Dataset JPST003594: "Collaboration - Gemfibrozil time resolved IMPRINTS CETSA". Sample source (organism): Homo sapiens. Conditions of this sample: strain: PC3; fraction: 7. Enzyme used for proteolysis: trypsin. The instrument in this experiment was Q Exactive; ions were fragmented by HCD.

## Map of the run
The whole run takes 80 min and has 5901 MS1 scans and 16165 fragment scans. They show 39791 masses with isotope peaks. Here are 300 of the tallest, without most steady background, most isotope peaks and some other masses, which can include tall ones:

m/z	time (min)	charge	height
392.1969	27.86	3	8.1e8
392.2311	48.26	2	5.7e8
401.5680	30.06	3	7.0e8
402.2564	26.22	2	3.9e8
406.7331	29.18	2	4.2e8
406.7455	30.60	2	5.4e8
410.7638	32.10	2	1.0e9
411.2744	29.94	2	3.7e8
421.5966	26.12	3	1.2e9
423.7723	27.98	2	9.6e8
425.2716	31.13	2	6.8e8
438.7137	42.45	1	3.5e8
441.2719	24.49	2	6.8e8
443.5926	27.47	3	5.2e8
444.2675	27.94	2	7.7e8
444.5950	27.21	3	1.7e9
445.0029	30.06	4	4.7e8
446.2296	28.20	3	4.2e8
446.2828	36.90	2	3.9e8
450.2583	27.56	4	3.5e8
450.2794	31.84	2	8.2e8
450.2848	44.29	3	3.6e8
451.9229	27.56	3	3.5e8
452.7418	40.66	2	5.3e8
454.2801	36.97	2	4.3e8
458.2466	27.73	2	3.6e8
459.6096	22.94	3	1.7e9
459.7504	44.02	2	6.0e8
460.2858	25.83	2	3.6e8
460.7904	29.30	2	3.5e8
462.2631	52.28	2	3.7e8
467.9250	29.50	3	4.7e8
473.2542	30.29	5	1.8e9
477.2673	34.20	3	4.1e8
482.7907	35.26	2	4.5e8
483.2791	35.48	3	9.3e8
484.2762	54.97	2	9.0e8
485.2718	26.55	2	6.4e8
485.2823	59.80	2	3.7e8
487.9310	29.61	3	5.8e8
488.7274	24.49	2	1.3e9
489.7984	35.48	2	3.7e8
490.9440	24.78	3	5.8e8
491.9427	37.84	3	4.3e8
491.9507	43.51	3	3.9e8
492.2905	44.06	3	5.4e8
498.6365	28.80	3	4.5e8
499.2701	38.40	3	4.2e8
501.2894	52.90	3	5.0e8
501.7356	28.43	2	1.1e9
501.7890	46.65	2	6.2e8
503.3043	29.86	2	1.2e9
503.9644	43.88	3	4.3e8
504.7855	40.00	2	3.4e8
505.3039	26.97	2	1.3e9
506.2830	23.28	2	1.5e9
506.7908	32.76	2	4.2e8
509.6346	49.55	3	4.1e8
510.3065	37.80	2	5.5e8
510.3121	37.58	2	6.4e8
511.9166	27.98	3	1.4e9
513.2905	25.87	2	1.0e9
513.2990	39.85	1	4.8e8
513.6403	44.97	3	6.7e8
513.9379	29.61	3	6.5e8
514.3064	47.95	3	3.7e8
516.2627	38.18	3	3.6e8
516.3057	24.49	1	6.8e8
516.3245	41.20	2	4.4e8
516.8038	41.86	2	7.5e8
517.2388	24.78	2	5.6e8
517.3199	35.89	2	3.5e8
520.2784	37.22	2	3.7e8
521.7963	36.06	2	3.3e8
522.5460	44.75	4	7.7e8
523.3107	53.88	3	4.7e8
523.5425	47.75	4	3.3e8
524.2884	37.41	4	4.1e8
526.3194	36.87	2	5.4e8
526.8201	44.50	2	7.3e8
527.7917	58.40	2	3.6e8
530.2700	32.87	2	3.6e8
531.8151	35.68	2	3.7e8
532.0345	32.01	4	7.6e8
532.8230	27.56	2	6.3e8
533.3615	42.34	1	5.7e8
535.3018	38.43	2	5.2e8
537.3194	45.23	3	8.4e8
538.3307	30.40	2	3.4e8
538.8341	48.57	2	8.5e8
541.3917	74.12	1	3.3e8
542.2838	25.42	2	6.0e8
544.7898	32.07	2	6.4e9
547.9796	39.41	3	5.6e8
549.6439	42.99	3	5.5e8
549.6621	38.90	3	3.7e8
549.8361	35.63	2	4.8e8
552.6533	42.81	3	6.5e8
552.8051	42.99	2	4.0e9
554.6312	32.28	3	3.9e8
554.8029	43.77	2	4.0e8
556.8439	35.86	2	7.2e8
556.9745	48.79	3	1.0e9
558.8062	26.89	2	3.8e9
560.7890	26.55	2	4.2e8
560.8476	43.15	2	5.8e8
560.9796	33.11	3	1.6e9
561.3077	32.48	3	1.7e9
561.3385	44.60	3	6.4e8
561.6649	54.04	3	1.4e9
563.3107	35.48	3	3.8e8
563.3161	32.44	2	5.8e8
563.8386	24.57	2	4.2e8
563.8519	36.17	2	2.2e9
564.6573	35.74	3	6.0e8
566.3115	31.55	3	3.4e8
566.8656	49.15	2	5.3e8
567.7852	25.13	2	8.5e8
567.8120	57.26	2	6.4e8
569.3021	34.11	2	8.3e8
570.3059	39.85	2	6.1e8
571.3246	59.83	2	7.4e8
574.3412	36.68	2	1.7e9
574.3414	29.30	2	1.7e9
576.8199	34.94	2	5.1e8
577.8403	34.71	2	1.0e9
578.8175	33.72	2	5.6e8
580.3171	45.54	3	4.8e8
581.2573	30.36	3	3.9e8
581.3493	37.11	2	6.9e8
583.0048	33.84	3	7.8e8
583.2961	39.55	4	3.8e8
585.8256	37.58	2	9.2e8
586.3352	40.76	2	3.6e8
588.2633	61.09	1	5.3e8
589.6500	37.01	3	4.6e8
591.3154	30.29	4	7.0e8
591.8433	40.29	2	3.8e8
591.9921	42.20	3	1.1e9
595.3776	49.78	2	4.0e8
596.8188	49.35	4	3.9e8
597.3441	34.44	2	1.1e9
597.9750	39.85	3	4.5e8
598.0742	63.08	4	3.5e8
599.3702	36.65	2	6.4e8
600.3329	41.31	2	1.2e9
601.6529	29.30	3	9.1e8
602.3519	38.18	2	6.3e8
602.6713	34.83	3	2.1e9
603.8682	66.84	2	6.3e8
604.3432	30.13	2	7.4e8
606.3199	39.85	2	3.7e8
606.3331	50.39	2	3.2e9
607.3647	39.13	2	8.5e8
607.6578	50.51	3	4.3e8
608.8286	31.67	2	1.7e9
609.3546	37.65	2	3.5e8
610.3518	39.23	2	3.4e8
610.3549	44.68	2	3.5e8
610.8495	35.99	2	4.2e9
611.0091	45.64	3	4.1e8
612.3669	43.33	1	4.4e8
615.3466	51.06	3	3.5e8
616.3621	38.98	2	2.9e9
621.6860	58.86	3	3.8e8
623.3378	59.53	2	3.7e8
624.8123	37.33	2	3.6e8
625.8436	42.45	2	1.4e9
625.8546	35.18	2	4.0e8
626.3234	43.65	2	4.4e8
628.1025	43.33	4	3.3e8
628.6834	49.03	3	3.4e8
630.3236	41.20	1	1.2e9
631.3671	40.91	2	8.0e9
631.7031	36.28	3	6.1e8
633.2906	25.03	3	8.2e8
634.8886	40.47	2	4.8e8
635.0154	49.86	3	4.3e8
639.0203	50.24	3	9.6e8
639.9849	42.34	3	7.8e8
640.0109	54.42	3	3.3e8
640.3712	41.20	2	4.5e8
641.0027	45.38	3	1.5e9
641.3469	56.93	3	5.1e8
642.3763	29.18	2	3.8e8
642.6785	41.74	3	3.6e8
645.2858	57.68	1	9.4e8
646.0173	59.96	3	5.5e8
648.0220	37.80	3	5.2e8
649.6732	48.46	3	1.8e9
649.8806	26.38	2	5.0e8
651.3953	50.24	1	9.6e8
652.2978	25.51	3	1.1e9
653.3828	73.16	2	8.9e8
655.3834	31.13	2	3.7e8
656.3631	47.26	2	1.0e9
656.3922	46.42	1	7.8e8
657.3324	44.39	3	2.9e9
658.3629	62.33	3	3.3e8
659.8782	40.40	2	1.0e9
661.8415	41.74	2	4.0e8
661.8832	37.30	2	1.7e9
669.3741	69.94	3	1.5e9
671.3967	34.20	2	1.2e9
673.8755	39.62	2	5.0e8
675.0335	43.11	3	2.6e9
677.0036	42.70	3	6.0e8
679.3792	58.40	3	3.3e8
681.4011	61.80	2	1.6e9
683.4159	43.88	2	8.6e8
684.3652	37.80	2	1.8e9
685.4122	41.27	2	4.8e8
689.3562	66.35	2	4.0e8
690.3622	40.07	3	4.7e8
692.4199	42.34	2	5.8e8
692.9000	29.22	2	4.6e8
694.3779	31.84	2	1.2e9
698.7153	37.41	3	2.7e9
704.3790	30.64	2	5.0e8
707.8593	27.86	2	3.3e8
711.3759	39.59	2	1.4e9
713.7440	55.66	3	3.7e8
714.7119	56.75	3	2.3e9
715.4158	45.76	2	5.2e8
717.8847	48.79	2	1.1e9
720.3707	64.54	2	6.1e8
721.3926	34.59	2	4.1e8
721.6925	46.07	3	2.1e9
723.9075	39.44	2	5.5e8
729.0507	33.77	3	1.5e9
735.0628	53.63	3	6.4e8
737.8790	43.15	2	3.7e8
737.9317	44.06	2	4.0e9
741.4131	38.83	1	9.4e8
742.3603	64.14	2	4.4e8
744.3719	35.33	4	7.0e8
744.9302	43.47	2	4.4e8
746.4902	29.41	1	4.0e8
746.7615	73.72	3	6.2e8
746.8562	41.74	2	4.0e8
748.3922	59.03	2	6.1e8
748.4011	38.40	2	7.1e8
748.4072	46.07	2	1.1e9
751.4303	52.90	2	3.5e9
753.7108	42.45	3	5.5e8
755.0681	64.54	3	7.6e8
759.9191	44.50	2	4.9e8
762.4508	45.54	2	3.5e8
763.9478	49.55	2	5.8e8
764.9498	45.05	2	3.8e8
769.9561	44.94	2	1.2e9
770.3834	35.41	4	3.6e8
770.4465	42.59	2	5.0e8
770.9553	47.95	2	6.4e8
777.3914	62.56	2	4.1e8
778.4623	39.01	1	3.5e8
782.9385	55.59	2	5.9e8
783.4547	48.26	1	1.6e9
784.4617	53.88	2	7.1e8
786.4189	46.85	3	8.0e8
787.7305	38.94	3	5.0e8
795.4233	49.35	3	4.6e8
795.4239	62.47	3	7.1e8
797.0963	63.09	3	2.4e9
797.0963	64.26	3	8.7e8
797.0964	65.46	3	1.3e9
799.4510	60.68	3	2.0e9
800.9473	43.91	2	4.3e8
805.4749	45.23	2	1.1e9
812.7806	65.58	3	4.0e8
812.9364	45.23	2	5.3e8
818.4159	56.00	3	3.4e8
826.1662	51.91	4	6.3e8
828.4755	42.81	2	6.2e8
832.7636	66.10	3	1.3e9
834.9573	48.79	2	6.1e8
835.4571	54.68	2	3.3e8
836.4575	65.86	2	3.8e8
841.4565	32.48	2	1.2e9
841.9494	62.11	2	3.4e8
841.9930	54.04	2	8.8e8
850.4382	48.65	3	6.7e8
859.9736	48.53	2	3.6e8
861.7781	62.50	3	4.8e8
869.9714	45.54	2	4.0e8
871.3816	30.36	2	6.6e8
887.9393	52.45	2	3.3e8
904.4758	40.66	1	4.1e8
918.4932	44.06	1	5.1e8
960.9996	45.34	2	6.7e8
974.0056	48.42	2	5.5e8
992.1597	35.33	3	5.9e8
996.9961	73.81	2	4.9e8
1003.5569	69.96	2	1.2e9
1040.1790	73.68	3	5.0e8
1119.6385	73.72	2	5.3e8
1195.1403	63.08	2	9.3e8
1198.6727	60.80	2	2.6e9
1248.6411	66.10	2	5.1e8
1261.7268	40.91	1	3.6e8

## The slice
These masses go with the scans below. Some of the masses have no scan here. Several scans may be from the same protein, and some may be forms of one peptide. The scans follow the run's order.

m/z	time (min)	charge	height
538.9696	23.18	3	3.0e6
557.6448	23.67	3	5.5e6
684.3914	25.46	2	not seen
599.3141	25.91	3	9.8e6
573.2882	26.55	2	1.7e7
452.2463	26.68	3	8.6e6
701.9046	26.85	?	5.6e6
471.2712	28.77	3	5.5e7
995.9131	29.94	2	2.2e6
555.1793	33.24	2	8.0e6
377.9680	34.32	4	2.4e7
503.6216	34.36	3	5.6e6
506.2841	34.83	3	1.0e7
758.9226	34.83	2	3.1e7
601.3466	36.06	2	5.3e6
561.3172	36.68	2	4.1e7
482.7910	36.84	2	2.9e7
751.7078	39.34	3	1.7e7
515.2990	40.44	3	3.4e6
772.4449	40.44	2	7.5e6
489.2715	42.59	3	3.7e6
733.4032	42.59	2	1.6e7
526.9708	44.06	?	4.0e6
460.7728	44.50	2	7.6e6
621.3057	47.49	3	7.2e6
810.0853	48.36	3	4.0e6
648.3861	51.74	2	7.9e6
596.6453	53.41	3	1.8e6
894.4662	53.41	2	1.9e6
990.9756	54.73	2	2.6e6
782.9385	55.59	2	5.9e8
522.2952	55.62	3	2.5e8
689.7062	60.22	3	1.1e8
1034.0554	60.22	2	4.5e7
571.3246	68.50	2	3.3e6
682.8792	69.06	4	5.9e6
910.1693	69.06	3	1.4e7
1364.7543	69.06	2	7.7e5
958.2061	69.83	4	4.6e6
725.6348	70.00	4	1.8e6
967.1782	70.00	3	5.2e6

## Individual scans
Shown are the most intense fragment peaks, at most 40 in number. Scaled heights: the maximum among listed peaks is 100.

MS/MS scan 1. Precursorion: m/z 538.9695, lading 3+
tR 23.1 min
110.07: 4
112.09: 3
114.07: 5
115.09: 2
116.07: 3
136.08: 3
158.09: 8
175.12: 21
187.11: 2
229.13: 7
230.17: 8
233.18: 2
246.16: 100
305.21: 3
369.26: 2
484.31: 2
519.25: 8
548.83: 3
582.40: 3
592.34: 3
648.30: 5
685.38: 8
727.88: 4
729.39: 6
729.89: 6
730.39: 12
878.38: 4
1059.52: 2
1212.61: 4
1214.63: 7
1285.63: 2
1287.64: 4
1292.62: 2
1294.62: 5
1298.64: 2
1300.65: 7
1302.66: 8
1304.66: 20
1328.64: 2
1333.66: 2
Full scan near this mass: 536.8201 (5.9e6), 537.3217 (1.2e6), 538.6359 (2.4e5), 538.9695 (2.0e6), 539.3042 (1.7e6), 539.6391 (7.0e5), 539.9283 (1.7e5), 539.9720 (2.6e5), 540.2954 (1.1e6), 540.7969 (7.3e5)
Peptide call: (tmtpro)-K(tmtpro)TEESADAR
How sure: 99%
Peak annotations: y2 (246.16), y1 (175.12), b7++ (685.38), y5 (519.25), y1-NH3 (158.09), y2-NH3 (229.13), y6 (648.30), y8 (878.38), tag ion (305.21), b4++ (548.83), imm(R-NH3) (112.09), b5++ (592.34), b3++ (484.31), b1++ (369.26)

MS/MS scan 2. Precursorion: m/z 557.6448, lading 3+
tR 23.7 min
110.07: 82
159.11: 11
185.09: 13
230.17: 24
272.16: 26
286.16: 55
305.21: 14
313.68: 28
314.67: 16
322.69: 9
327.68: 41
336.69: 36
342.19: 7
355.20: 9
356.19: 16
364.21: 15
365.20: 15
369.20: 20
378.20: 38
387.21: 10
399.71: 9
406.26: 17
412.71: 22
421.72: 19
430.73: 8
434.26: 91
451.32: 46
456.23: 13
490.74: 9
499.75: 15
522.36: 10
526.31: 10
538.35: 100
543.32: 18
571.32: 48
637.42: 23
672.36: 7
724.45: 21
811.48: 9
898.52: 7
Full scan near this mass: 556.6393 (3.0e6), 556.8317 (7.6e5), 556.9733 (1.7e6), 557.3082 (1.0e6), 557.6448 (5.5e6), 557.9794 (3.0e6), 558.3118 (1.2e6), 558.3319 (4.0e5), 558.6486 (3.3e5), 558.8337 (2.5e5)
Peptide call: (tmtpro)-EHTTSSSVSK(tmtpro)
How sure: 99%
Peak annotations: y2 (538.35), b1 (434.26), imm(H) (110.07), b2++ (286.16), b2 (571.32), y1 (451.32), b3-H2O++ (327.68), b4-H2O++ (378.20), b3++ (336.69), y3 (637.42), y4 (724.45), b5-H2O++ (421.72), a2 (543.32), a1 (406.26), tag ion (305.21), b4++ (387.21), y5 (811.48), b5++ (430.73), b3 (672.36), y6 (898.52)

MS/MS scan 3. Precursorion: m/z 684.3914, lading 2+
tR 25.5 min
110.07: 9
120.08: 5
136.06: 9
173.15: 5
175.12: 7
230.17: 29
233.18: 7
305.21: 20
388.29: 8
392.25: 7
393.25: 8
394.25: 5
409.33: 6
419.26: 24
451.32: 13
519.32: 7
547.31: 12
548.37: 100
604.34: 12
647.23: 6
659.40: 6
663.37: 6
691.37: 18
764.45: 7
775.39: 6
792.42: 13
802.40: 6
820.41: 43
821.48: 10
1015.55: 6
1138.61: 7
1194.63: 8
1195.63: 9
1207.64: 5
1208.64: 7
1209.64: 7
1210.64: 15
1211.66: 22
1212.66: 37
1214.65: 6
Peptide call: (tmtpro)-NQGSEPK(tmtpro)
How sure: 99%
Peak annotations: y2 (548.37), b5 (820.41), b1 (419.26), tag ion (305.21), b4 (691.37), a5 (792.42), y1 (451.32), b2 (547.31), b3 (604.34), a2 (519.32), y4 (764.45), b5-H2O (802.40), y3-H2O (659.40), a4 (663.37)

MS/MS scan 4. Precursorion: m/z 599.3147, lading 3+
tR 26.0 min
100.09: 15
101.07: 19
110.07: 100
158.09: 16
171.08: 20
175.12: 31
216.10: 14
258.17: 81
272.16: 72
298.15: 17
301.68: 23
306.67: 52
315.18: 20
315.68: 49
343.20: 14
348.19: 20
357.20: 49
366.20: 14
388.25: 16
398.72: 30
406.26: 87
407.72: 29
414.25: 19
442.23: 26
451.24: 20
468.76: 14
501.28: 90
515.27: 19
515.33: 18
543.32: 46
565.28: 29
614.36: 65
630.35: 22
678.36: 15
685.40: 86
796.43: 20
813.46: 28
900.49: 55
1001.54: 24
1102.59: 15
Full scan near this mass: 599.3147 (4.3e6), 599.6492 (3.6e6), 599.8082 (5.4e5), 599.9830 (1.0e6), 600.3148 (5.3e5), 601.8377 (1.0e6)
Peptide call: (tmtpro)-THSTTSQAISVGM(ox)R
How sure: 99%
Peak annotations: imm(H) (110.07), y5-CH4SO (501.28), b1 (406.26), y7-CH4SO (685.40), b2++ (272.16), y6-CH4SO (614.36), y9-CH4SO (900.49), b3-H2O++ (306.67), b4-H2O++ (357.20), b3++ (315.68), b2 (543.32), y1 (175.12), y5 (565.28), b5-H2O++ (407.72), y8-CH4SO (813.46), y10-CH4SO (1001.54), b3 (630.35), y3-CH4SO (315.18), b6-H2O++ (451.24), y4-CH4SO (414.25), imm(Q) (101.07), b7-H2O++ (515.27), a2 (515.33), y1-NH3 (158.09), y6 (678.36), y11-CH4SO (1102.59), int SQ (216.10), b4++ (366.20)

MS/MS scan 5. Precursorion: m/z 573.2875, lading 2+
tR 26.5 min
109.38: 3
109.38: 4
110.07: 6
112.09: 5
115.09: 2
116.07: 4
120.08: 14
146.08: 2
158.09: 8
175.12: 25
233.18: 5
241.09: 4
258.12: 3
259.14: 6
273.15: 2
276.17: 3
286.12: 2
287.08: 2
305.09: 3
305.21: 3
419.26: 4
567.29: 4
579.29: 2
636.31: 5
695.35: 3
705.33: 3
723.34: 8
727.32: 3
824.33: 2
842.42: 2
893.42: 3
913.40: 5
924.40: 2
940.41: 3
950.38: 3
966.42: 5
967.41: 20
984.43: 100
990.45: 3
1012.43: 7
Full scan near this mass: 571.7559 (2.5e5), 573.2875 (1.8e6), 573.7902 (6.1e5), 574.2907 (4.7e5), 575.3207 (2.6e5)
Peptide call: (tmtpro)-NC(cam)GSFTR
How sure: 99%
Peak annotations: y1 (175.12), imm(F) (120.08), b4 (723.34), y1-NH3 (158.09), y2-NH3 (259.14), imm(R-NH3) (112.09), b3 (636.31), y5 (567.29), b1 (419.26), int C(cam)GS (305.09), tag ion (305.21), b4-H2O (705.33), a4 (695.35), y6 (727.32), y2 (276.17), b2 (579.29), int C(cam)GS-H2O (287.08)

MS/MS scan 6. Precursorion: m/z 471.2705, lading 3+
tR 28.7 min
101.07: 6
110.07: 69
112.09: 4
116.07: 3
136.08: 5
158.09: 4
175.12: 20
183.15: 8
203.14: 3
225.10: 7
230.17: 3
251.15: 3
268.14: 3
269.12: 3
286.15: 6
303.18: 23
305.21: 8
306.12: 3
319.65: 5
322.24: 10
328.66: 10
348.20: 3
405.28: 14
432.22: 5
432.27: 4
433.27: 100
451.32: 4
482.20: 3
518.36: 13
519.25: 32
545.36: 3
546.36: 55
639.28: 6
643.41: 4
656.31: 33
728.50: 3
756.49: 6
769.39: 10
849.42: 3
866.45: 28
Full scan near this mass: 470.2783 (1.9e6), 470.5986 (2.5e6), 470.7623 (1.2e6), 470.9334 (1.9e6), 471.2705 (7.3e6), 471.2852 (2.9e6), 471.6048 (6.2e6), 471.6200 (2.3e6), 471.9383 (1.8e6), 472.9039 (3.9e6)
Peptide call: (tmtpro)-QIPIHSEQR
How sure: 99%
Peak annotations: b1 (433.27), imm(H) (110.07), b2 (546.36), y5 (656.31), y4 (519.25), y7 (866.45), y2 (303.18), y1 (175.12), a1 (405.28), a2 (518.36), y5++ (328.66), y6 (769.39), tag ion (305.21), int HS (225.10), y2-NH3 (286.15), b4 (756.49), y5-NH3 (639.28), imm(Q) (101.07), y5-H2O++ (319.65), y3 (432.22), y1-NH3 (158.09), b3 (643.41), imm(R-NH3) (112.09), int IH (251.15), int PIH (348.20), a4 (728.50), int HSEQ (482.20), y7-NH3 (849.42)

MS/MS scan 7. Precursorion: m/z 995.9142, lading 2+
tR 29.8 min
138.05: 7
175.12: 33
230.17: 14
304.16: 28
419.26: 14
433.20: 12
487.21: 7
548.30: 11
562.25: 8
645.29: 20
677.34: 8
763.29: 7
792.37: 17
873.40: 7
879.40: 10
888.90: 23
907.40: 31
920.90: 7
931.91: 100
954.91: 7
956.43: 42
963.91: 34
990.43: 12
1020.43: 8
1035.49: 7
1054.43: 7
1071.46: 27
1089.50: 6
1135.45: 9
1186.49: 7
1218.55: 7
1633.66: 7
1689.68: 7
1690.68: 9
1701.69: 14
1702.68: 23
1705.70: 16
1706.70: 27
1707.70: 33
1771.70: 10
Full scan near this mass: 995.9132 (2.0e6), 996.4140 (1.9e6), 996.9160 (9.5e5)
Peptide call: (tmtpro)-NEEDDM(ox)VEM(ox)EEER
How sure: 99%
Peak annotations: precursor-CH4SO++ (963.91), y1 (175.12), b5 (907.40), y2 (304.16), y5-CH4SO (645.29), b4 (792.37), b1 (419.26), y3 (433.20), b6-CH4SO (990.43), b2 (548.30), a5 (879.40), y9-CH4SO (1135.45), y4 (562.25), b3 (677.34), y8-CH4SO (1020.43), b8-CH4SO (1218.55), b6 (1054.43), y7-CH4SO (873.40), b7-CH4SO (1089.50)

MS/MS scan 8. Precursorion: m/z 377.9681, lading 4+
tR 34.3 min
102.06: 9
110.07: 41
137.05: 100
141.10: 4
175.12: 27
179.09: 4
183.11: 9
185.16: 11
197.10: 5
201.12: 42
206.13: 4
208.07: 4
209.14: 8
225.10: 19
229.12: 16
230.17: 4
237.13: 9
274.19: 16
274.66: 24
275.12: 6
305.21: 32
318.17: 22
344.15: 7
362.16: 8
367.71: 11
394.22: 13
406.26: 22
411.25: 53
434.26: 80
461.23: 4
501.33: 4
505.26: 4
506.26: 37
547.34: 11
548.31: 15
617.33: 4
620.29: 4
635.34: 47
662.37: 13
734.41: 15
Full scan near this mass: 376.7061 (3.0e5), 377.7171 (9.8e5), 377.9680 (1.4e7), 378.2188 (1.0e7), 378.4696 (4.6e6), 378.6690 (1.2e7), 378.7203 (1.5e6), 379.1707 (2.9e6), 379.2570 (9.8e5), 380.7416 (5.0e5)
Peptide call: (tmtpro)-ELDLVSHHVR
How sure: 99%
Peak annotations: b1 (434.26), y3 (411.25), y5 (635.34), int LD-CO (201.12), imm(H) (110.07), tag ion (305.21), y1 (175.12), y4++ (274.66), a1 (406.26), y5++ (318.17), int SH (225.10), y2 (274.19), int LD (229.12), y6 (734.41), y4 (548.31), b3 (662.37), y3-NH3 (394.22), b2 (547.34), y6++ (367.71), int HV (237.13), imm(E) (102.06), int HV-CO (209.14), int SHH (362.16), int SHH-H2O (344.15), int HH (275.12), int SH-CO (197.10), int VSHH (461.23), y3++ (206.13), y5-H2O (617.33)

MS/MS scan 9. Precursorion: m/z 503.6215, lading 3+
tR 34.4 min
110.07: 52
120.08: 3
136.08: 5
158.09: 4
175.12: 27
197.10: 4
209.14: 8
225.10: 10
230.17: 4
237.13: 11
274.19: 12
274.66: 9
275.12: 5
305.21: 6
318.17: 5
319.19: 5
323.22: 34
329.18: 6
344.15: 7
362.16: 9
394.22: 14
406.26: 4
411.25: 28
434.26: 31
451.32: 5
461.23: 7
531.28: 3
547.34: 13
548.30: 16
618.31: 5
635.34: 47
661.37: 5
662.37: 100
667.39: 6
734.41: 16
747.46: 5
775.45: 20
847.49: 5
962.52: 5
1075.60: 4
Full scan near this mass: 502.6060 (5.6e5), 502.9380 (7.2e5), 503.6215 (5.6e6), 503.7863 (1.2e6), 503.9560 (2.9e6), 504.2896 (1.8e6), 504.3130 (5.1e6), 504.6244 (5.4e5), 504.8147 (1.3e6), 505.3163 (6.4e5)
The same neutral mass as scan 8, at another charge and at about the same time. Shared peaks include that scan's y1, y2, y3, y4, y4++, y5, y5++ and y6.
Peptide call: (tmtpro)-ELDLVSHHVR
How sure: 99%
Peak annotations: b3 (662.37), imm(H) (110.07), y5 (635.34), b1 (434.26), y3 (411.25), y1 (175.12), b4 (775.45), y6 (734.41), y4 (548.30), y3-NH3 (394.22), b2 (547.34), y2 (274.19), int HV (237.13), int SH (225.10), int SHH (362.16), y4++ (274.66), int HV-CO (209.14), int SHH-H2O (344.15), int VSHH (461.23), tag ion (305.21), y7 (847.49), int HH (275.12), a4 (747.46), y8 (962.52), y5-NH3 (618.31), y5++ (318.17), a1 (406.26), y1-NH3 (158.09), int SH-CO (197.10), y9 (1075.60), y4-NH3 (531.28)

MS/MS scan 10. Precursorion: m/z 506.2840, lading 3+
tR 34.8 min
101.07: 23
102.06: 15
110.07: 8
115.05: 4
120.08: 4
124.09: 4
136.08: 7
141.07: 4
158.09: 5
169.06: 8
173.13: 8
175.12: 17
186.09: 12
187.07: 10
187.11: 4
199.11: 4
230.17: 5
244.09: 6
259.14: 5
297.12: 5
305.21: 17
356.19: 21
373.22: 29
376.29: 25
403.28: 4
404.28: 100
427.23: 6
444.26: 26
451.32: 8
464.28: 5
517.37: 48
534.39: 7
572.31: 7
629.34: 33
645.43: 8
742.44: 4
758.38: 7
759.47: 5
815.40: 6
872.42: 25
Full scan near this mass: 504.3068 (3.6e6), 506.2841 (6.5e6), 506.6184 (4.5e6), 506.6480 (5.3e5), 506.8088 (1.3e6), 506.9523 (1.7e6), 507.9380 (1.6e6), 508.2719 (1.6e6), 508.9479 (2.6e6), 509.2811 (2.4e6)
Peptide call: (tmtpro)-VLQGGEGQAPTR
How sure: 99%
Peak annotations: b1 (404.28), b2 (517.37), y6 (629.34), y3 (373.22), y4 (444.26), a1 (376.29), y9 (872.42), imm(Q) (101.07), y3-NH3 (356.19), tag ion (305.21), y1 (175.12), imm(E) (102.06), int QG (186.09), int GE (187.07), int GE-H2O (169.06), b3 (645.43), y7 (758.38), y5 (572.31), y8 (815.40), y4-NH3 (427.23), int GGE (244.09), b5 (759.47), y1-NH3 (158.09), y2-NH3 (259.14), int PT (199.11), b5-NH3 (742.44), int GG (115.05), y3++ (187.11)

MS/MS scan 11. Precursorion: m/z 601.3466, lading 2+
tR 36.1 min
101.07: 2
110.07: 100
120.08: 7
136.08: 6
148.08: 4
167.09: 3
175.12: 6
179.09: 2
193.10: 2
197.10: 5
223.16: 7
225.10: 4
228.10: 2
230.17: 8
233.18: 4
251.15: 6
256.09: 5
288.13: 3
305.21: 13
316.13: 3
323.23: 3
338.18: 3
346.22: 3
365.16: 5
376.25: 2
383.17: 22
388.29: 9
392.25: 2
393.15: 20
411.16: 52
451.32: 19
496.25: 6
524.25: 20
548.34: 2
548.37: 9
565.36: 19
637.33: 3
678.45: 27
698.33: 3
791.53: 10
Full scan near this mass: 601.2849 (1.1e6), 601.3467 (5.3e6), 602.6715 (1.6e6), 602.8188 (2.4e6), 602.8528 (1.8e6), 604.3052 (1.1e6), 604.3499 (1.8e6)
Peptide call: (ac)-GSSHLLNK(tmtpro)
How sure: 99%
Peak annotations: imm(H) (110.07), b4 (411.16), y3 (678.45), a4 (383.17), b4-H2O (393.15), b5 (524.25), y1 (451.32), y2 (565.36), tag ion (305.21), y4 (791.53), int HL-CO (223.16), int HL (251.15), a5 (496.25), int SH-CO (197.10), b3-H2O (256.09), int SH (225.10), b6 (637.33), int SHL (338.18), y2-NH3 (548.34)

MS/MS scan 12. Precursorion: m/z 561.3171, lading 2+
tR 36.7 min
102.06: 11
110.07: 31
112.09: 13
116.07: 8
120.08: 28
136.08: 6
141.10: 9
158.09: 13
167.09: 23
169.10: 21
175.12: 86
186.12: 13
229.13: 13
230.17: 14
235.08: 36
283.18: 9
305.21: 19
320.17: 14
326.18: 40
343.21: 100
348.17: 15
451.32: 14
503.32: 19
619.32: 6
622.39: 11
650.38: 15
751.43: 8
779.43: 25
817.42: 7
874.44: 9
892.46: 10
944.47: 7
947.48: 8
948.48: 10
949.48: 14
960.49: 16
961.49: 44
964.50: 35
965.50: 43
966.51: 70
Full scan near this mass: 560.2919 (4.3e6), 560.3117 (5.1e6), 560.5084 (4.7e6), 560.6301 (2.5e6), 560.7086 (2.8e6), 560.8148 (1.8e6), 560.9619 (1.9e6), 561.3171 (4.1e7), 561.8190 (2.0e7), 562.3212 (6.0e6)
Peptide call: (tmtpro)-PTFEPAR
How sure: 85%
Peak annotations: y3 (343.21), y1 (175.12), y3-NH3 (326.18), imm(F) (120.08), b4 (779.43), tag ion (305.21), b2 (503.32), b3 (650.38), y2-NH3 (229.13), y1-NH3 (158.09), imm(R-NH3) (112.09), a3 (622.39), imm(E) (102.06), a4 (751.43), y5 (619.32)

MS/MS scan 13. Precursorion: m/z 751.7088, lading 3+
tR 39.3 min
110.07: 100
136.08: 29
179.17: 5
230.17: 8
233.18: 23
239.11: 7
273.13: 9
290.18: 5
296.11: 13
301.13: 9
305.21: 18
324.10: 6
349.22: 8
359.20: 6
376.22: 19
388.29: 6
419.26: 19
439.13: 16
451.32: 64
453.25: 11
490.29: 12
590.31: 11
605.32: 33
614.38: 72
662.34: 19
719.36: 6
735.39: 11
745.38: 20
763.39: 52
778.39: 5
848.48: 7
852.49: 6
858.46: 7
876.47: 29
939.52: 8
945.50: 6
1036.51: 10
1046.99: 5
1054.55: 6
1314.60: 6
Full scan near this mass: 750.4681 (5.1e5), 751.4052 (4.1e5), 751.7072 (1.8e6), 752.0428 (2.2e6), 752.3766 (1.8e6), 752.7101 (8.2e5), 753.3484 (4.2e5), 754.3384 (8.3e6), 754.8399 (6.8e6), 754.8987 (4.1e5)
Peptide call: (tmtpro)-NADGTIC(cam)YDSTHYK(tmtpro)
How sure: 99%
Peak annotations: imm(H) (110.07), y2 (614.38), y1 (451.32), b5 (763.39), b3 (605.32), imm(Y) (136.08), b6 (876.47), b5-H2O (745.38), b4 (662.34), b1 (419.26), y3++ (376.22), tag ion (305.21), int C(cam)YD (439.13), int C(cam)Y-CO (296.11), b2 (490.29), a5 (735.39), b7 (1036.51), int HY (301.13), int HY-CO (273.13), y5 (939.52), int TH (239.11), a6 (848.48), b6-H2O (858.46), int C(cam)Y (324.10), y4 (852.49), b9 (1314.60), y6 (1054.55)

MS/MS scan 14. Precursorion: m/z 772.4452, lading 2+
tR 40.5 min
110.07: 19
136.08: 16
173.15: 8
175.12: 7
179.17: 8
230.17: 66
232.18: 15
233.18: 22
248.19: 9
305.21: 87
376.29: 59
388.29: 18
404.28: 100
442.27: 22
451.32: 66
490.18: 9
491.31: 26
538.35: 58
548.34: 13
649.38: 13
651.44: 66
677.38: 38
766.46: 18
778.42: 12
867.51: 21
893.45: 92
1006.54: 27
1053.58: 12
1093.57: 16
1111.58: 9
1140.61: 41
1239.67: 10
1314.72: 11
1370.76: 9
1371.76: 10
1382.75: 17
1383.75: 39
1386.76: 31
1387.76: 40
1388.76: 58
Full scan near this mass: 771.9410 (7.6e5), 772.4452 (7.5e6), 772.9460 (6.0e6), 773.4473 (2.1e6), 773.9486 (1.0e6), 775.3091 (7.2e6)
Peptide call: (tmtpro)-VSGETDLSK(tmtpro)
How sure: 99%
Peak annotations: b1 (404.28), b6 (893.45), tag ion (305.21), y1 (451.32), y3 (651.44), a1 (376.29), y2 (538.35), y8 (1140.61), b4 (677.38), b7 (1006.54), b2 (491.31), y5 (867.51), y4 (766.46), b8 (1093.57), a4 (649.38), b3 (548.34), y7 (1053.58), b5 (778.42)

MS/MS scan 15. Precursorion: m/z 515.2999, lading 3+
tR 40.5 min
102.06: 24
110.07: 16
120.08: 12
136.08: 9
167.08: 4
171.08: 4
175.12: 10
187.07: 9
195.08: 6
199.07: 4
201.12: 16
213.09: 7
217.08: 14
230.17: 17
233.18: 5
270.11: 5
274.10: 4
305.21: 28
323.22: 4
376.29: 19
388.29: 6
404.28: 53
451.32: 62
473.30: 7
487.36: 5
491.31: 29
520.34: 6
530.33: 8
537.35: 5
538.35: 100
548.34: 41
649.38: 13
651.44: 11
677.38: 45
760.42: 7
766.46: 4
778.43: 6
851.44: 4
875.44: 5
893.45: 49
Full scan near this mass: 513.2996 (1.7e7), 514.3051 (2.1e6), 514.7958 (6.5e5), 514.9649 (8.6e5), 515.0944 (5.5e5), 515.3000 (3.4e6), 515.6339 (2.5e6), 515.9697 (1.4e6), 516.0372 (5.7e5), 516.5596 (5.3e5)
The same neutral mass as scan 14, at another charge and at about the same time. Shared peaks include scan 14's b3, b4, b5, b6, y1, y2, y3 and y4.
Peptide call: (tmtpro)-VSGETDLSK(tmtpro)
How sure: 99%
Peak annotations: y2 (538.35), y1 (451.32), b1 (404.28), b6 (893.45), b4 (677.38), b3 (548.34), b2 (491.31), tag ion (305.21), imm(E) (102.06), a1 (376.29), int LS (201.12), int TD (217.08), a4 (649.38), y3 (651.44), int GE (187.07), b3-H2O (530.33), b2-H2O (473.30), b5-H2O (760.42), a3 (520.34), b5 (778.43), b6-H2O (875.44), int TD-H2O (199.07), int SGE (274.10), y4 (766.46)

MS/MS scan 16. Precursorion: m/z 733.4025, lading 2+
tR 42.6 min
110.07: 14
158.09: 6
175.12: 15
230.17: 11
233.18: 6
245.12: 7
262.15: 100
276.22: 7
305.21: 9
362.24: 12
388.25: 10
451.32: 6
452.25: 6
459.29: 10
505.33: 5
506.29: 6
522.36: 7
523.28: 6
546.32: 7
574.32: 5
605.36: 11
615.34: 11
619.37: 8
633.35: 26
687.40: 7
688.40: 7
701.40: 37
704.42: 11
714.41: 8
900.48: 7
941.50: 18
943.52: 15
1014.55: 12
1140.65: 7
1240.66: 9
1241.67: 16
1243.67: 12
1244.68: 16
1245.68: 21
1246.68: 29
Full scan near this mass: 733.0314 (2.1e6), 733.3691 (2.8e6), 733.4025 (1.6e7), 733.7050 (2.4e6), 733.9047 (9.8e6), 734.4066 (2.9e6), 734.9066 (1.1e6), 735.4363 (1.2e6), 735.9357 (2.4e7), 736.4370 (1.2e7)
Peptide call: (tmtpro)-M(ox)APASVLVDSR
How sure: 99%
Peak annotations: y2 (262.15), precursor-CH4SO++ (701.40), y9 (943.52), y1 (175.12), y10 (1014.55), b2-CH4SO (459.29), tag ion (305.21), b5-CH4SO (714.41), y6 (688.40), y2-NH3 (245.12), b9-CH4SO (1140.65), b1 (452.25), b2 (523.28), y1-NH3 (158.09)

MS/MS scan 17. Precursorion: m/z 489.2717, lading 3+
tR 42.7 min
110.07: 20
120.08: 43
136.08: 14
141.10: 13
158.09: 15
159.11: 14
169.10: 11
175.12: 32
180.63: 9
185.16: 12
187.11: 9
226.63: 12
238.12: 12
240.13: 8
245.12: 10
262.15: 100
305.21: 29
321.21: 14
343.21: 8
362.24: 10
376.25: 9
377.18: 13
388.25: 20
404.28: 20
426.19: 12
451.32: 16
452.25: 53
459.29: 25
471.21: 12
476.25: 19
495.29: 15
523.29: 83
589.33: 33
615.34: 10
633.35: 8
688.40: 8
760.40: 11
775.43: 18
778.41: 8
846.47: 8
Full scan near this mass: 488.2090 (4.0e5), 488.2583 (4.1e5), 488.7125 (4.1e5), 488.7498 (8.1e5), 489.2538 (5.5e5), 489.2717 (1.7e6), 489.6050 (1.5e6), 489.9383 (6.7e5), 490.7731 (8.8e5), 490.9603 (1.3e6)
The same neutral mass as scan 16, at another charge and at about the same time. Recurring here: scan 16's b1, b2, y1, y2 and y6.
Peptide call: (tmtpro)-M(ox)APASVLVDSR
How sure: 99%
Peak annotations: y2 (262.15), b2 (523.29), b1 (452.25), y5 (589.33), y1 (175.12), tag ion (305.21), b2-CH4SO (459.29), y4 (476.25), y7 (775.43), a2 (495.29), y1-NH3 (158.09), int SV-CO (159.11), y3 (377.18), int AP-CO (141.10), int AP (169.10), b5-H2O (760.40), y2-NH3 (245.12), int SV (187.11), y8 (846.47), int APA (240.13), y6 (688.40), b5 (778.41)

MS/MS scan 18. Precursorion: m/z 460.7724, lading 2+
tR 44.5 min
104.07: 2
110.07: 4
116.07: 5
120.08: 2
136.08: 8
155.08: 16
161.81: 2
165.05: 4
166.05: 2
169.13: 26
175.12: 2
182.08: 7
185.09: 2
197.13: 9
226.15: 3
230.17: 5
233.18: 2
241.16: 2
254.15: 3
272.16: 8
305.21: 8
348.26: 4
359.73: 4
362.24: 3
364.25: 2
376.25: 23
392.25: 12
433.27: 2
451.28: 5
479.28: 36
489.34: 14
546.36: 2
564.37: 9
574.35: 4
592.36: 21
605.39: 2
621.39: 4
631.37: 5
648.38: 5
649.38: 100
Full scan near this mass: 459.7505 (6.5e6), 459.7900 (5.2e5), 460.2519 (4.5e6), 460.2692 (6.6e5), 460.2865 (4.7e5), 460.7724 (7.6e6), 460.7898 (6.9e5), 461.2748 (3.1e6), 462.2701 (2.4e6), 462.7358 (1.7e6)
Peptide call: (tmtpro)-SSLGPVG
How sure: 80%
Peak annotations: b4 (649.38), b2 (479.28), int PV-CO (169.13), b3 (592.36), int GP (155.08), b1 (392.25), a3 (564.37), int PV (197.13), tag ion (305.21), y3 (272.16), a2 (451.28), b4-H2O (631.37), b3-H2O (574.35), a4 (621.39), y3-H2O (254.15), a1 (364.25)

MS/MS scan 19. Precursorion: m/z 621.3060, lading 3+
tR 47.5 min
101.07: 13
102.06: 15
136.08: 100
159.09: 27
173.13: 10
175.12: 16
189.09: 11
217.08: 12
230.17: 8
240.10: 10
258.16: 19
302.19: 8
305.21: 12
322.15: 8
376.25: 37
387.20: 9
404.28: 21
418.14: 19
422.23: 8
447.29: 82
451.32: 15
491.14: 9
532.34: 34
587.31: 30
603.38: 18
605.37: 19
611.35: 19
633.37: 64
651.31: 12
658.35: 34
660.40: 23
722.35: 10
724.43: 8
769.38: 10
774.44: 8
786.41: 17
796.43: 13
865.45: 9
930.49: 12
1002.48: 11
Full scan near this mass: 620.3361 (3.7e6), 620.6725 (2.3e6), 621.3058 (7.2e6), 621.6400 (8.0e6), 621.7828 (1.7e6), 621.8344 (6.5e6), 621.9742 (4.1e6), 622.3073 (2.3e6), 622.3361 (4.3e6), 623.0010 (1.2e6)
Peptide call: (tmtpro)-AAWYSEQASIEM(ox)R
How sure: 99%
Peak annotations: imm(Y) (136.08), b2 (447.29), b3 (633.37), b1 (376.25), y6-CH4SO (658.35), y5-CH4SO (587.31), imm(W) (159.09), y2-CH4SO (258.16), a3 (605.37), y7-CH4SO (786.41), y1 (175.12), imm(E) (102.06), imm(Q) (101.07), b4 (796.43), y5 (651.31), tag ion (305.21), int SE (217.08), int SE-CO (189.09), y9-CH4SO (1002.48), y6 (722.35), y3-CH4SO (387.20), b5-H2O (865.45), y2 (322.15)

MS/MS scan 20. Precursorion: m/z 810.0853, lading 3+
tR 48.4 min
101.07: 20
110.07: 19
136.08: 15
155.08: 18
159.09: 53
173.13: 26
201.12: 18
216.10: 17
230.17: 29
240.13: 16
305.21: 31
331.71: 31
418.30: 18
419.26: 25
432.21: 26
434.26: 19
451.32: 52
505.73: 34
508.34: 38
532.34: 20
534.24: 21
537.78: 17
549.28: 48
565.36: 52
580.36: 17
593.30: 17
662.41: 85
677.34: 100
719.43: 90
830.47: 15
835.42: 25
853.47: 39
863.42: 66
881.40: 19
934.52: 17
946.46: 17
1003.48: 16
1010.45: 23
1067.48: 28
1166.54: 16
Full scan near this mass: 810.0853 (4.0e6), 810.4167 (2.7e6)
Peptide call: (tmtpro)-EDQWM(ox)GVTVQSQGPGGK(tmtpro)
How sure: 99%
Peak annotations: b3 (677.34), y5 (719.43), y4 (662.41), b4 (863.42), imm(W) (159.09), y1 (451.32), y3 (565.36), b2 (549.28), y2 (508.34), y4++ (331.71), tag ion (305.21), b6 (1067.48), int VT-CO (173.13), a4 (835.42), b5 (1010.45), imm(Q) (101.07), b1 (434.26), int VT (201.12), int GP (155.08), y7 (934.52), int QS (216.10), b5-CH4SO (946.46), b6-CH4SO (1003.48), b7 (1166.54), y6-NH3 (830.47)

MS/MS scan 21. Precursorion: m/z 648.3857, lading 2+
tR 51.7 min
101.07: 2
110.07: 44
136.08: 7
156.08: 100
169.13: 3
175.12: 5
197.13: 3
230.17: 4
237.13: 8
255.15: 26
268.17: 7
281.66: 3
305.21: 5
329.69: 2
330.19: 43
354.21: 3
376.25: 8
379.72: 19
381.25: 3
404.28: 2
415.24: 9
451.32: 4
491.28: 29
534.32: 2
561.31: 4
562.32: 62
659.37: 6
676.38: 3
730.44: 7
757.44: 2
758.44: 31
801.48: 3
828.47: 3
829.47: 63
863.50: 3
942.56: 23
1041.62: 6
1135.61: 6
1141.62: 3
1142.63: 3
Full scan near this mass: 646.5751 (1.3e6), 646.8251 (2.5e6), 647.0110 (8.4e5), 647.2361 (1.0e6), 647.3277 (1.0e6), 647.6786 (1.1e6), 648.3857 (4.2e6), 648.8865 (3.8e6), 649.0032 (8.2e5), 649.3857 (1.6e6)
Peptide call: (tmtpro)-ADAPVALVVH
How sure: 99%
Peak annotations: y1 (156.08), b6 (829.47), b3 (562.32), imm(H) (110.07), b5 (758.44), b2 (491.28), y2 (255.15), b7 (942.56), y2-H2O (237.13), b1 (376.25), a5 (730.44), int APV (268.17), b8 (1041.62), b4 (659.37), tag ion (305.21), int PV (197.13), a6 (801.48), int PV-CO (169.13), y3 (354.21), int PVAL (381.25), a3 (534.32)

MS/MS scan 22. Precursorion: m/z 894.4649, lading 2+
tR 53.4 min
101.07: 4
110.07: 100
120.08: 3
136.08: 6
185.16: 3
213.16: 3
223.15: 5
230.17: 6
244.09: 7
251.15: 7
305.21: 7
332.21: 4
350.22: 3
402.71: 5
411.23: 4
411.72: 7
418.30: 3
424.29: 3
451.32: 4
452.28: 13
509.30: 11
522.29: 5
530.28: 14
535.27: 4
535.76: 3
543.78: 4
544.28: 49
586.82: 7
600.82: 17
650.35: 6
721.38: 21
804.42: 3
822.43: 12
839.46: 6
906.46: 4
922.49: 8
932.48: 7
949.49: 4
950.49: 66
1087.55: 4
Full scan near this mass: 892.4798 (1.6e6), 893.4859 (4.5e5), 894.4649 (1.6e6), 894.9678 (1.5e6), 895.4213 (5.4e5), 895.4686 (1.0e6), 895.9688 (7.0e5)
Peptide call: (tmtpro)-FGPDTQHLVLNEN
How sure: 99%
Peak annotations: imm(H) (110.07), b6 (950.49), b7++ (544.28), b4 (721.38), b8++ (600.82), b1 (452.28), b5 (822.43), b2 (509.30), a6 (922.49), tag ion (305.21), y2-H2O (244.09), int HL (251.15), b6-H2O (932.48), b9++ (650.35), int HL-CO (223.15), b7 (1087.55), b7-H2O++ (535.27), imm(Q) (101.07), int LV (213.16), b7-NH3++ (535.76), b5-H2O (804.42), a1 (424.29), imm(F) (120.08), int LV-CO (185.16), int HLV (350.22)

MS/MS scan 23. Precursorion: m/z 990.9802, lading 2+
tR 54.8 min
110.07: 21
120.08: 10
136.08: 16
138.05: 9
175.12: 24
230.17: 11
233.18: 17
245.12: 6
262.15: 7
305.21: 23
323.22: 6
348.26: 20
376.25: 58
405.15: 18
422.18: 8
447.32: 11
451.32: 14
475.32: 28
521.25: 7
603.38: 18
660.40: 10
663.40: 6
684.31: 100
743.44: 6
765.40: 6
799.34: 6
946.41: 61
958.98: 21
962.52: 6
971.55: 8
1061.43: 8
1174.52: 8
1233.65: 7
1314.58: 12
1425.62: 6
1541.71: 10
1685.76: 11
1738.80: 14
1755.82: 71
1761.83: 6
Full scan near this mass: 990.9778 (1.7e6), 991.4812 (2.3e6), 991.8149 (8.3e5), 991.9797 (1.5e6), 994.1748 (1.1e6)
Peptide call: (tmtpro)-AVQGM(ox)LDFDYVC(cam)SR
How sure: 99%
Peak annotations: y5 (684.31), y7 (946.41), b1 (376.25), b2 (475.32), y1 (175.12), tag ion (305.21), precursor-CH4SO++ (958.98), a1 (348.26), b3 (603.38), y3-NH3 (405.15), imm(Y) (136.08), y11-CH4SO (1314.58), a2 (447.32), imm(F) (120.08), b4 (660.40), y13-CH4SO (1541.71), y3 (422.18), y8 (1061.43), b7-CH4SO (971.55), y9 (1174.52), y2 (262.15), y4 (521.25), b9-CH4SO (1233.65), y2-NH3 (245.12), y6 (799.34), b5-CH4SO (743.44)

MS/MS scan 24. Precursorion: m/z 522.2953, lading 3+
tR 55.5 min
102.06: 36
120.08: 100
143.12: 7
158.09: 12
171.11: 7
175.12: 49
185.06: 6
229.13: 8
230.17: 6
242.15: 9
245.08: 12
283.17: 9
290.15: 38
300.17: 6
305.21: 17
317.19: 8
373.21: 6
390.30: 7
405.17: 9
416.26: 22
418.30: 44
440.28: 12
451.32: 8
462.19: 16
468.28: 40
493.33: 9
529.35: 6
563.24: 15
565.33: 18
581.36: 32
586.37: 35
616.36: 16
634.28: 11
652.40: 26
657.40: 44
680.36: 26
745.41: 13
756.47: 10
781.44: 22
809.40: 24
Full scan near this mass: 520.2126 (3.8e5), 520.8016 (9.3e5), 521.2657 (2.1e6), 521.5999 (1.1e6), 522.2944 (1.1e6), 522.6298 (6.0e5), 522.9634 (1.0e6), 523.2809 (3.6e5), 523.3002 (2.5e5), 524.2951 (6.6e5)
Peptide call: (tmtpro)-LM(ox)DEVAGIVAAR
How sure: 99%
Peak annotations: y1 (175.12), b1 (418.30), y7 (657.40), imm(E) (102.06), y6 (586.37), b3 (680.36), b4 (809.40), y4 (416.26), b2 (565.33), tag ion (305.21), b3-CH4SO (616.36), b4-CH4SO (745.41), y1-NH3 (158.09), y8 (756.47), int AGI (242.15), y3 (317.19), y2-NH3 (229.13), a1 (390.30), y5 (529.35), y3-NH3 (300.17)

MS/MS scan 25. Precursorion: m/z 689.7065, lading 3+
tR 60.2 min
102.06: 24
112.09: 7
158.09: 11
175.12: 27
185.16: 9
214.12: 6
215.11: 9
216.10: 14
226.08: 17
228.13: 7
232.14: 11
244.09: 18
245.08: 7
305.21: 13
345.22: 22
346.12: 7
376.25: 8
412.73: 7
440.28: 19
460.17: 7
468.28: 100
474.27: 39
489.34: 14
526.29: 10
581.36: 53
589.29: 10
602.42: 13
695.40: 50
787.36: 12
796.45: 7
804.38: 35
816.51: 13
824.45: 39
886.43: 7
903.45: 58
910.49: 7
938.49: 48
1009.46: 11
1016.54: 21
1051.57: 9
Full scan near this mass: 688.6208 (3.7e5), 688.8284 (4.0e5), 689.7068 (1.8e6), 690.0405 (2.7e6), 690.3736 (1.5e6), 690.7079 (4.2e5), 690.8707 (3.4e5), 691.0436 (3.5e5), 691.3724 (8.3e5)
Peptide call: (tmtpro)-YINENLIVNTDELGR
How sure: 99%
Peak annotations: b1 (468.28), y8 (903.45), b2 (581.36), b3 (695.40), b5 (938.49), y4 (474.27), b4 (824.45), y7 (804.38), y1 (175.12), imm(E) (102.06), y3 (345.22), y9 (1016.54), a1 (440.28), int NE (244.09), int NE-H2O (226.08), int NT (216.10), tag ion (305.21), y7-NH3 (787.36), y2 (232.14), y1-NH3 (158.09), y5 (589.29), b6 (1051.57), y2-NH3 (215.11), y8-NH3 (886.43), int NTDE (460.17), int IN (228.13), int TDE (346.12), a4 (796.45), a5 (910.49), imm(R-NH3) (112.09), int DE (245.08), int VN (214.12)

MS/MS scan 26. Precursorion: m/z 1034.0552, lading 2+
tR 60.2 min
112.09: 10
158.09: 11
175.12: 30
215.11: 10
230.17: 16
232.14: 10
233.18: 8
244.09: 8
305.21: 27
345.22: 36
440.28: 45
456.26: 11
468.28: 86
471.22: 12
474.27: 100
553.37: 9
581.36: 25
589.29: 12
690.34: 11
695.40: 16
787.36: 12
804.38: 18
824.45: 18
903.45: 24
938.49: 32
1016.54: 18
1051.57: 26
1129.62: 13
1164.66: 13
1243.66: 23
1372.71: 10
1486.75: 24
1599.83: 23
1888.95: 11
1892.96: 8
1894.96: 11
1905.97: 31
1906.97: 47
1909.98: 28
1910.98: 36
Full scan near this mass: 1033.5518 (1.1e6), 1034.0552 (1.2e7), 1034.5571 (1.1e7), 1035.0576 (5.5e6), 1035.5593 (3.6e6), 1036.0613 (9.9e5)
The same neutral mass as scan 25, in a different charge state and at about the same time. Shared peaks include that scan's y1, y2, y3, y4, y5, y7, y8 and y9.
Peptide call: (tmtpro)-YINENLIVNTDELGR
How sure: 99%
Peak annotations: y4 (474.27), b1 (468.28), a1 (440.28), y3 (345.22), b5 (938.49), y1 (175.12), tag ion (305.21), b6 (1051.57), b2 (581.36), y8 (903.45), y13 (1486.75), y11 (1243.66), y14 (1599.83), y7 (804.38), y9 (1016.54), b4 (824.45), b3 (695.40), y10 (1129.62), b7 (1164.66), y5 (589.29), int INEN (471.22), y7-NH3 (787.36), y4-H2O (456.26), y1-NH3 (158.09), y6 (690.34), y12 (1372.71), y2 (232.14), y2-NH3 (215.11), imm(R-NH3) (112.09), a2 (553.37), int NE (244.09)

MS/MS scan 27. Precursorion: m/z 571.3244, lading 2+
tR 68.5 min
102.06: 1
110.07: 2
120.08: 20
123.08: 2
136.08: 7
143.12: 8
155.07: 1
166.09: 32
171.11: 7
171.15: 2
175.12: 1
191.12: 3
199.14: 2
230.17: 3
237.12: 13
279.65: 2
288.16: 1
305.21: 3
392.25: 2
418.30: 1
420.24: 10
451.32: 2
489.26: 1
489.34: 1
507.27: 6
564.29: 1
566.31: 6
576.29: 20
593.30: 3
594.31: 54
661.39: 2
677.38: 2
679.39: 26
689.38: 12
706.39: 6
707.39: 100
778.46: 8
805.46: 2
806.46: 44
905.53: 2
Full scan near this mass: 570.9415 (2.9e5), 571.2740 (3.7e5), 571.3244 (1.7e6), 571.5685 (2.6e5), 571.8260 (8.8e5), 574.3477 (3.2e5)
Peptide call: (tmtpro)-DSSLVVAF
How sure: 99%
Peak annotations: b4 (707.39), b3 (594.31), b5 (806.46), y1 (166.09), a4 (679.39), b3-H2O (576.29), imm(F) (120.08), y2 (237.12), b4-H2O (689.38), b1 (420.24), a5 (778.46), int VA-CO (143.12), int VA (171.11), a3 (566.31), b2 (507.27), tag ion (305.21), int VV-CO (171.15), int VV (199.14), b6 (905.53), a1 (392.25), b2-H2O (489.26)

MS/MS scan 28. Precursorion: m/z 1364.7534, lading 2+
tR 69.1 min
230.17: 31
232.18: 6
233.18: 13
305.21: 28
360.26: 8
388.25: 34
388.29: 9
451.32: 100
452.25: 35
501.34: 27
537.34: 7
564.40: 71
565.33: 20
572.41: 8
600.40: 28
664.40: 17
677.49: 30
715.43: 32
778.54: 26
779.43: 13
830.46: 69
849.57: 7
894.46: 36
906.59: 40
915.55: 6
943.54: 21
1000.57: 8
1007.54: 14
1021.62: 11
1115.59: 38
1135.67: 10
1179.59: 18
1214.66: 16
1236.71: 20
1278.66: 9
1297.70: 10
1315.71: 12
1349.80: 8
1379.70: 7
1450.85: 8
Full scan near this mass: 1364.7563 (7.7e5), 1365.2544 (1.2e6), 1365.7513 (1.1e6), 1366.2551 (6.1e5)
Peptide call: (tmtpro)-M(ox)LVDDIGDVTITNDGATILK(tmtpro)
How sure: 99%
Peak annotations: y1 (451.32), y2 (564.40), b5-CH4SO (830.46), y6 (906.59), b8-CH4SO (1115.59), b5 (894.46), b1 (452.25), b4-CH4SO (715.43), y3 (677.49), tag ion (305.21), b3-CH4SO (600.40), b2-CH4SO (501.34), y4 (778.54), b6-CH4SO (943.54), y9 (1236.71), b2 (565.33), b8 (1179.59), b3 (664.40), b9-CH4SO (1214.66), b6 (1007.54), b4 (779.43), b10-CH4SO (1315.71), y7 (1021.62), y8 (1135.67), b9 (1278.66), b7-CH4SO (1000.57), y10 (1349.80), y11 (1450.85), b10 (1379.70), y5 (849.57), a2 (537.34)

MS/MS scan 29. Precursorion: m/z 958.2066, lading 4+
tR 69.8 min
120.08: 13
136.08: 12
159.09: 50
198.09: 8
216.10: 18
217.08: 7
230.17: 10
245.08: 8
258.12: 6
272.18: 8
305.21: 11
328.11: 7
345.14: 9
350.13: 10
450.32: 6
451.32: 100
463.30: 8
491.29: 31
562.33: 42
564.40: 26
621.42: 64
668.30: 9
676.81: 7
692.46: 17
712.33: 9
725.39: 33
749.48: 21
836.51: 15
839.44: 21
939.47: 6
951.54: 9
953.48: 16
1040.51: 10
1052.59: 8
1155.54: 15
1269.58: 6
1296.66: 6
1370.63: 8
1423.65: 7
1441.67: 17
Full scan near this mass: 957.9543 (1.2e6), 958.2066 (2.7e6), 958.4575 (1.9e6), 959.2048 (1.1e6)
Peptide call: (tmtpro)-WAYNNSDGGTAWISQESFDVDETDSGAGLK(tmtpro) selected as M+1
How sure: 90%
Other candidates: (tmtpro)-WAYNNSDGGTAWISQ(deam)ESFDVDETDSGAGLK(tmtpro) (10%)
Peak annotations (first sequence): y1 (451.32), y3 (621.42), imm(W) (159.09), b2 (562.33), b3 (725.39), b1 (491.29), y2 (564.40), b4 (839.44), y5 (749.48), int SQ (216.10), y4 (692.46), b11 (1441.67), b5 (953.48), b7 (1155.54), y6 (836.51), imm(F) (120.08), imm(Y) (136.08), tag ion (305.21), b6 (1040.51), int SFD (350.13), int SQE (345.14), y7 (951.54), int DE (245.08), int SQ-H2O (198.09), b10 (1370.63), a1 (463.30), y8 (1052.59), int ES (217.08), b11-H2O (1423.65), int AW (258.12), y10 (1296.66), b9 (1269.58)

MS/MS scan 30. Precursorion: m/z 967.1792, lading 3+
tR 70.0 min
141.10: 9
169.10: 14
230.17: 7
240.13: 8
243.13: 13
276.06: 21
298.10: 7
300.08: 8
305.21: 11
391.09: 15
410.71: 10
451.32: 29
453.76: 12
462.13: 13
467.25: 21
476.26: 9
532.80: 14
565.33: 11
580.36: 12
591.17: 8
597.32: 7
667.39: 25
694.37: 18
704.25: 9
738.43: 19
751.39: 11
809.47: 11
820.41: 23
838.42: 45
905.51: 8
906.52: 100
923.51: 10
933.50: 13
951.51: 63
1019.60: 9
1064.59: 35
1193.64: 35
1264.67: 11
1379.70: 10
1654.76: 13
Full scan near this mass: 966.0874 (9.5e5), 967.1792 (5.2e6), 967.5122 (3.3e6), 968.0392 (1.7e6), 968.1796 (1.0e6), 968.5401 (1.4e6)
Peptide call: (tmtpro)-PYEGSILEADC(cam)DILIPAASEK(tmtpro)
How sure: 99%
Peak annotations: y6 (906.52), b6 (951.51), b5 (838.42), b7 (1064.59), b8 (1193.64), y1 (451.32), y3 (667.39), b5-H2O (820.41), int DC(cam) (276.06), y4 (738.43), b3 (694.37), int DC(cam)D (391.09), int PA (169.10), int ADC(cam)D (462.13), b6-H2O (933.50), int LE (243.13), b12 (1654.76), y2 (580.36), y6++ (453.76), b9 (1264.67), tag ion (305.21), b2 (565.33), b4 (751.39), y5 (809.47), b10 (1379.70), a6 (923.51), y7 (1019.60), int PA-CO (141.10), int PAA (240.13)

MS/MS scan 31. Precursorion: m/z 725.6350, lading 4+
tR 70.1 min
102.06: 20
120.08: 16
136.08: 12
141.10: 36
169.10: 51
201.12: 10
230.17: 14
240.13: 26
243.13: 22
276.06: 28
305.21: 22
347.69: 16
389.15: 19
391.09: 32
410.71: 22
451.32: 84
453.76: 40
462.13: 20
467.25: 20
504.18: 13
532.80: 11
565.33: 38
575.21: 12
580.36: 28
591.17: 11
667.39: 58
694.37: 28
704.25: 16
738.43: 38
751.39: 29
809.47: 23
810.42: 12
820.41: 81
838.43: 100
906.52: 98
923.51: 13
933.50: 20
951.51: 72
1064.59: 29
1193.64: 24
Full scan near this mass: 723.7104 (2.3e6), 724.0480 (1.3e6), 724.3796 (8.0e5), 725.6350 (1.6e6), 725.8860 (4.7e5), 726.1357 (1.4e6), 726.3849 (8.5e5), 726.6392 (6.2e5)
Same neutral mass as scan 30, at another charge and at about the same time. Recurring here: scan 30's b8, y1, y2, y3, y4, y5, y6 and y6++.
Peptide call: (tmtpro)-PYEGSILEADC(cam)DILIPAASEK(tmtpro)
How sure: 99%
Peak annotations: b5 (838.43), y6 (906.52), y1 (451.32), b5-H2O (820.41), b6 (951.51), y3 (667.39), int PA (169.10), y6++ (453.76), y4 (738.43), b2 (565.33), int PA-CO (141.10), int DC(cam)D (391.09), b7 (1064.59), b4 (751.39), b3 (694.37), y2 (580.36), int DC(cam) (276.06), int PAA (240.13), b8 (1193.64), y5 (809.47), int LE (243.13), tag ion (305.21), int ADC(cam)D (462.13), b6-H2O (933.50), imm(E) (102.06), int C(cam)DI (389.15), a6 (923.51), int DC(cam)DI (504.18), imm(Y) (136.08), int SI (201.12)

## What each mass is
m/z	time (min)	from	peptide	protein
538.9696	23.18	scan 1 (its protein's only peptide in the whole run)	(tmtpro)-K(tmtpro)TEESADAR	LAMB1 (rests on one peptide)
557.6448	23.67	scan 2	(tmtpro)-EHTTSSSVSK(tmtpro)	CWC15
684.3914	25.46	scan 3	(tmtpro)-NQGSEPK(tmtpro)	ITGA6
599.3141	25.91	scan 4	(tmtpro)-THSTTSQAISVGM(ox)R	ELAC2
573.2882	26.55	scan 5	(tmtpro)-NC(cam)GSFTR	ACLY
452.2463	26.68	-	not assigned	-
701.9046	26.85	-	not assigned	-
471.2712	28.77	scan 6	(tmtpro)-QIPIHSEQR	ELAC2
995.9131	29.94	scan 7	(tmtpro)-NEEDDM(ox)VEM(ox)EEER	NUCB2
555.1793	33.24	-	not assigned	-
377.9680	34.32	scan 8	(tmtpro)-ELDLVSHHVR	NUCB2
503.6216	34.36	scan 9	(tmtpro)-ELDLVSHHVR	NUCB2
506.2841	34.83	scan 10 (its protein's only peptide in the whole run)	(tmtpro)-VLQGGEGQAPTR	ACAT1 (rests on one peptide)
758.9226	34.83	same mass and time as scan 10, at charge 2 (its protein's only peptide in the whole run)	(tmtpro)-VLQGGEGQAPTR	ACAT1 (rests on one peptide)
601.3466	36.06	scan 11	(ac)-GSSHLLNK(tmtpro)	CTBP1
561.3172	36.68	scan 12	(tmtpro)-PTFEPAR	CWC15
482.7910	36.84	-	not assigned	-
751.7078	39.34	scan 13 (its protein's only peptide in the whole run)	(tmtpro)-NADGTIC(cam)YDSTHYK(tmtpro)	AKR1A1 (rests on one peptide)
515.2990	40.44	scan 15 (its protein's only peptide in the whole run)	(tmtpro)-VSGETDLSK(tmtpro)	IMPA2 (rests on one peptide)
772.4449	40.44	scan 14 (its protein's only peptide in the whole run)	(tmtpro)-VSGETDLSK(tmtpro)	IMPA2 (rests on one peptide)
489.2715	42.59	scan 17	(tmtpro)-M(ox)APASVLVDSR	ELAC2
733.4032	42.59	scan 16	(tmtpro)-M(ox)APASVLVDSR	ELAC2
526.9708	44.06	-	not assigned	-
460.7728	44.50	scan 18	(tmtpro)-SSLGPVG (uncertain)	TCP1, if the peptide is right
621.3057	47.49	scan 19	(tmtpro)-AAWYSEQASIEM(ox)R	CTBP1
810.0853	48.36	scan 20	(tmtpro)-EDQWM(ox)GVTVQSQGPGGK(tmtpro)	ITGA6
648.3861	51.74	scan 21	(tmtpro)-ADAPVALVVH	ELAC2
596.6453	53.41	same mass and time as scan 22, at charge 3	(tmtpro)-FGPDTQHLVLNEN	ELAC2
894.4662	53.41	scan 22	(tmtpro)-FGPDTQHLVLNEN	ELAC2
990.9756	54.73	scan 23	(tmtpro)-AVQGM(ox)LDFDYVC(cam)SR	ACLY
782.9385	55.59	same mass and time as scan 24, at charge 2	(tmtpro)-LM(ox)DEVAGIVAAR	ACOT7
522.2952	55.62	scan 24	(tmtpro)-LM(ox)DEVAGIVAAR	ACOT7
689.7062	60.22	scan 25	(tmtpro)-YINENLIVNTDELGR	TCP1
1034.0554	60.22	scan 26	(tmtpro)-YINENLIVNTDELGR	TCP1
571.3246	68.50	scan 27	(tmtpro)-DSSLVVAF	ELAC2
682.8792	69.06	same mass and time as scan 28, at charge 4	(tmtpro)-M(ox)LVDDIGDVTITNDGATILK(tmtpro)	TCP1
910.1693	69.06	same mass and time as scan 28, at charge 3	(tmtpro)-M(ox)LVDDIGDVTITNDGATILK(tmtpro)	TCP1
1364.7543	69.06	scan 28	(tmtpro)-M(ox)LVDDIGDVTITNDGATILK(tmtpro)	TCP1
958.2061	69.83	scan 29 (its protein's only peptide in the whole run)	(tmtpro)-WAYNNSDGGTAWISQESFDVDETDSGAGLK(tmtpro) selected as M+1	DFFA (rests on one peptide)
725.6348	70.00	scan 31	(tmtpro)-PYEGSILEADC(cam)DILIPAASEK(tmtpro)	GLUD1
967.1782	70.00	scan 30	(tmtpro)-PYEGSILEADC(cam)DILIPAASEK(tmtpro)	GLUD1

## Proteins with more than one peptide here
- Scans 2 and 12: 2 peptides of Spliceosome-associated protein CWC15 homolog (CWC15, Q9P013). These scans cover residues 7-13 and 82-91 of its 229 residues.
- Scans 3 and 20: 2 peptides of Integrin alpha-6 (ITGA6, P23229). These scans cover residues 111-127 and 580-586 of its 1130 residues.
- Scans 4, 6, 16, 17, 21, 22 and 27: 6 peptides of Zinc phosphodiesterase ELAC protein 2 (ELAC2, Q9BQ52). These scans cover residues 182-190, 236-243, 333-353, 361-373 and 701-714 of its 826 residues.
- Scans 5 and 23: 2 peptides of ATP-citrate synthase (ACLY, P53396). These scans cover residues 508-521 and 1039-1045 of its 1101 residues.
- Scans 7, 8 and 9: 2 peptides of Nucleobindin-2 (NUCB2, P80303). These scans cover residues 91-100 and 282-294 of its 420 residues.
- Scans 11 and 19: 2 peptides of C-terminal-binding protein 1 (CTBP1, Q13363). These scans cover residues 2-9 and 316-328 of its 440 residues.
- Scans 25, 26 and 28: 2 peptides of T-complex protein 1 subunit alpha (TCP1, P17987). These scans cover residues 44-63 and 131-145 of its 556 residues. Scan 18 may belong here too.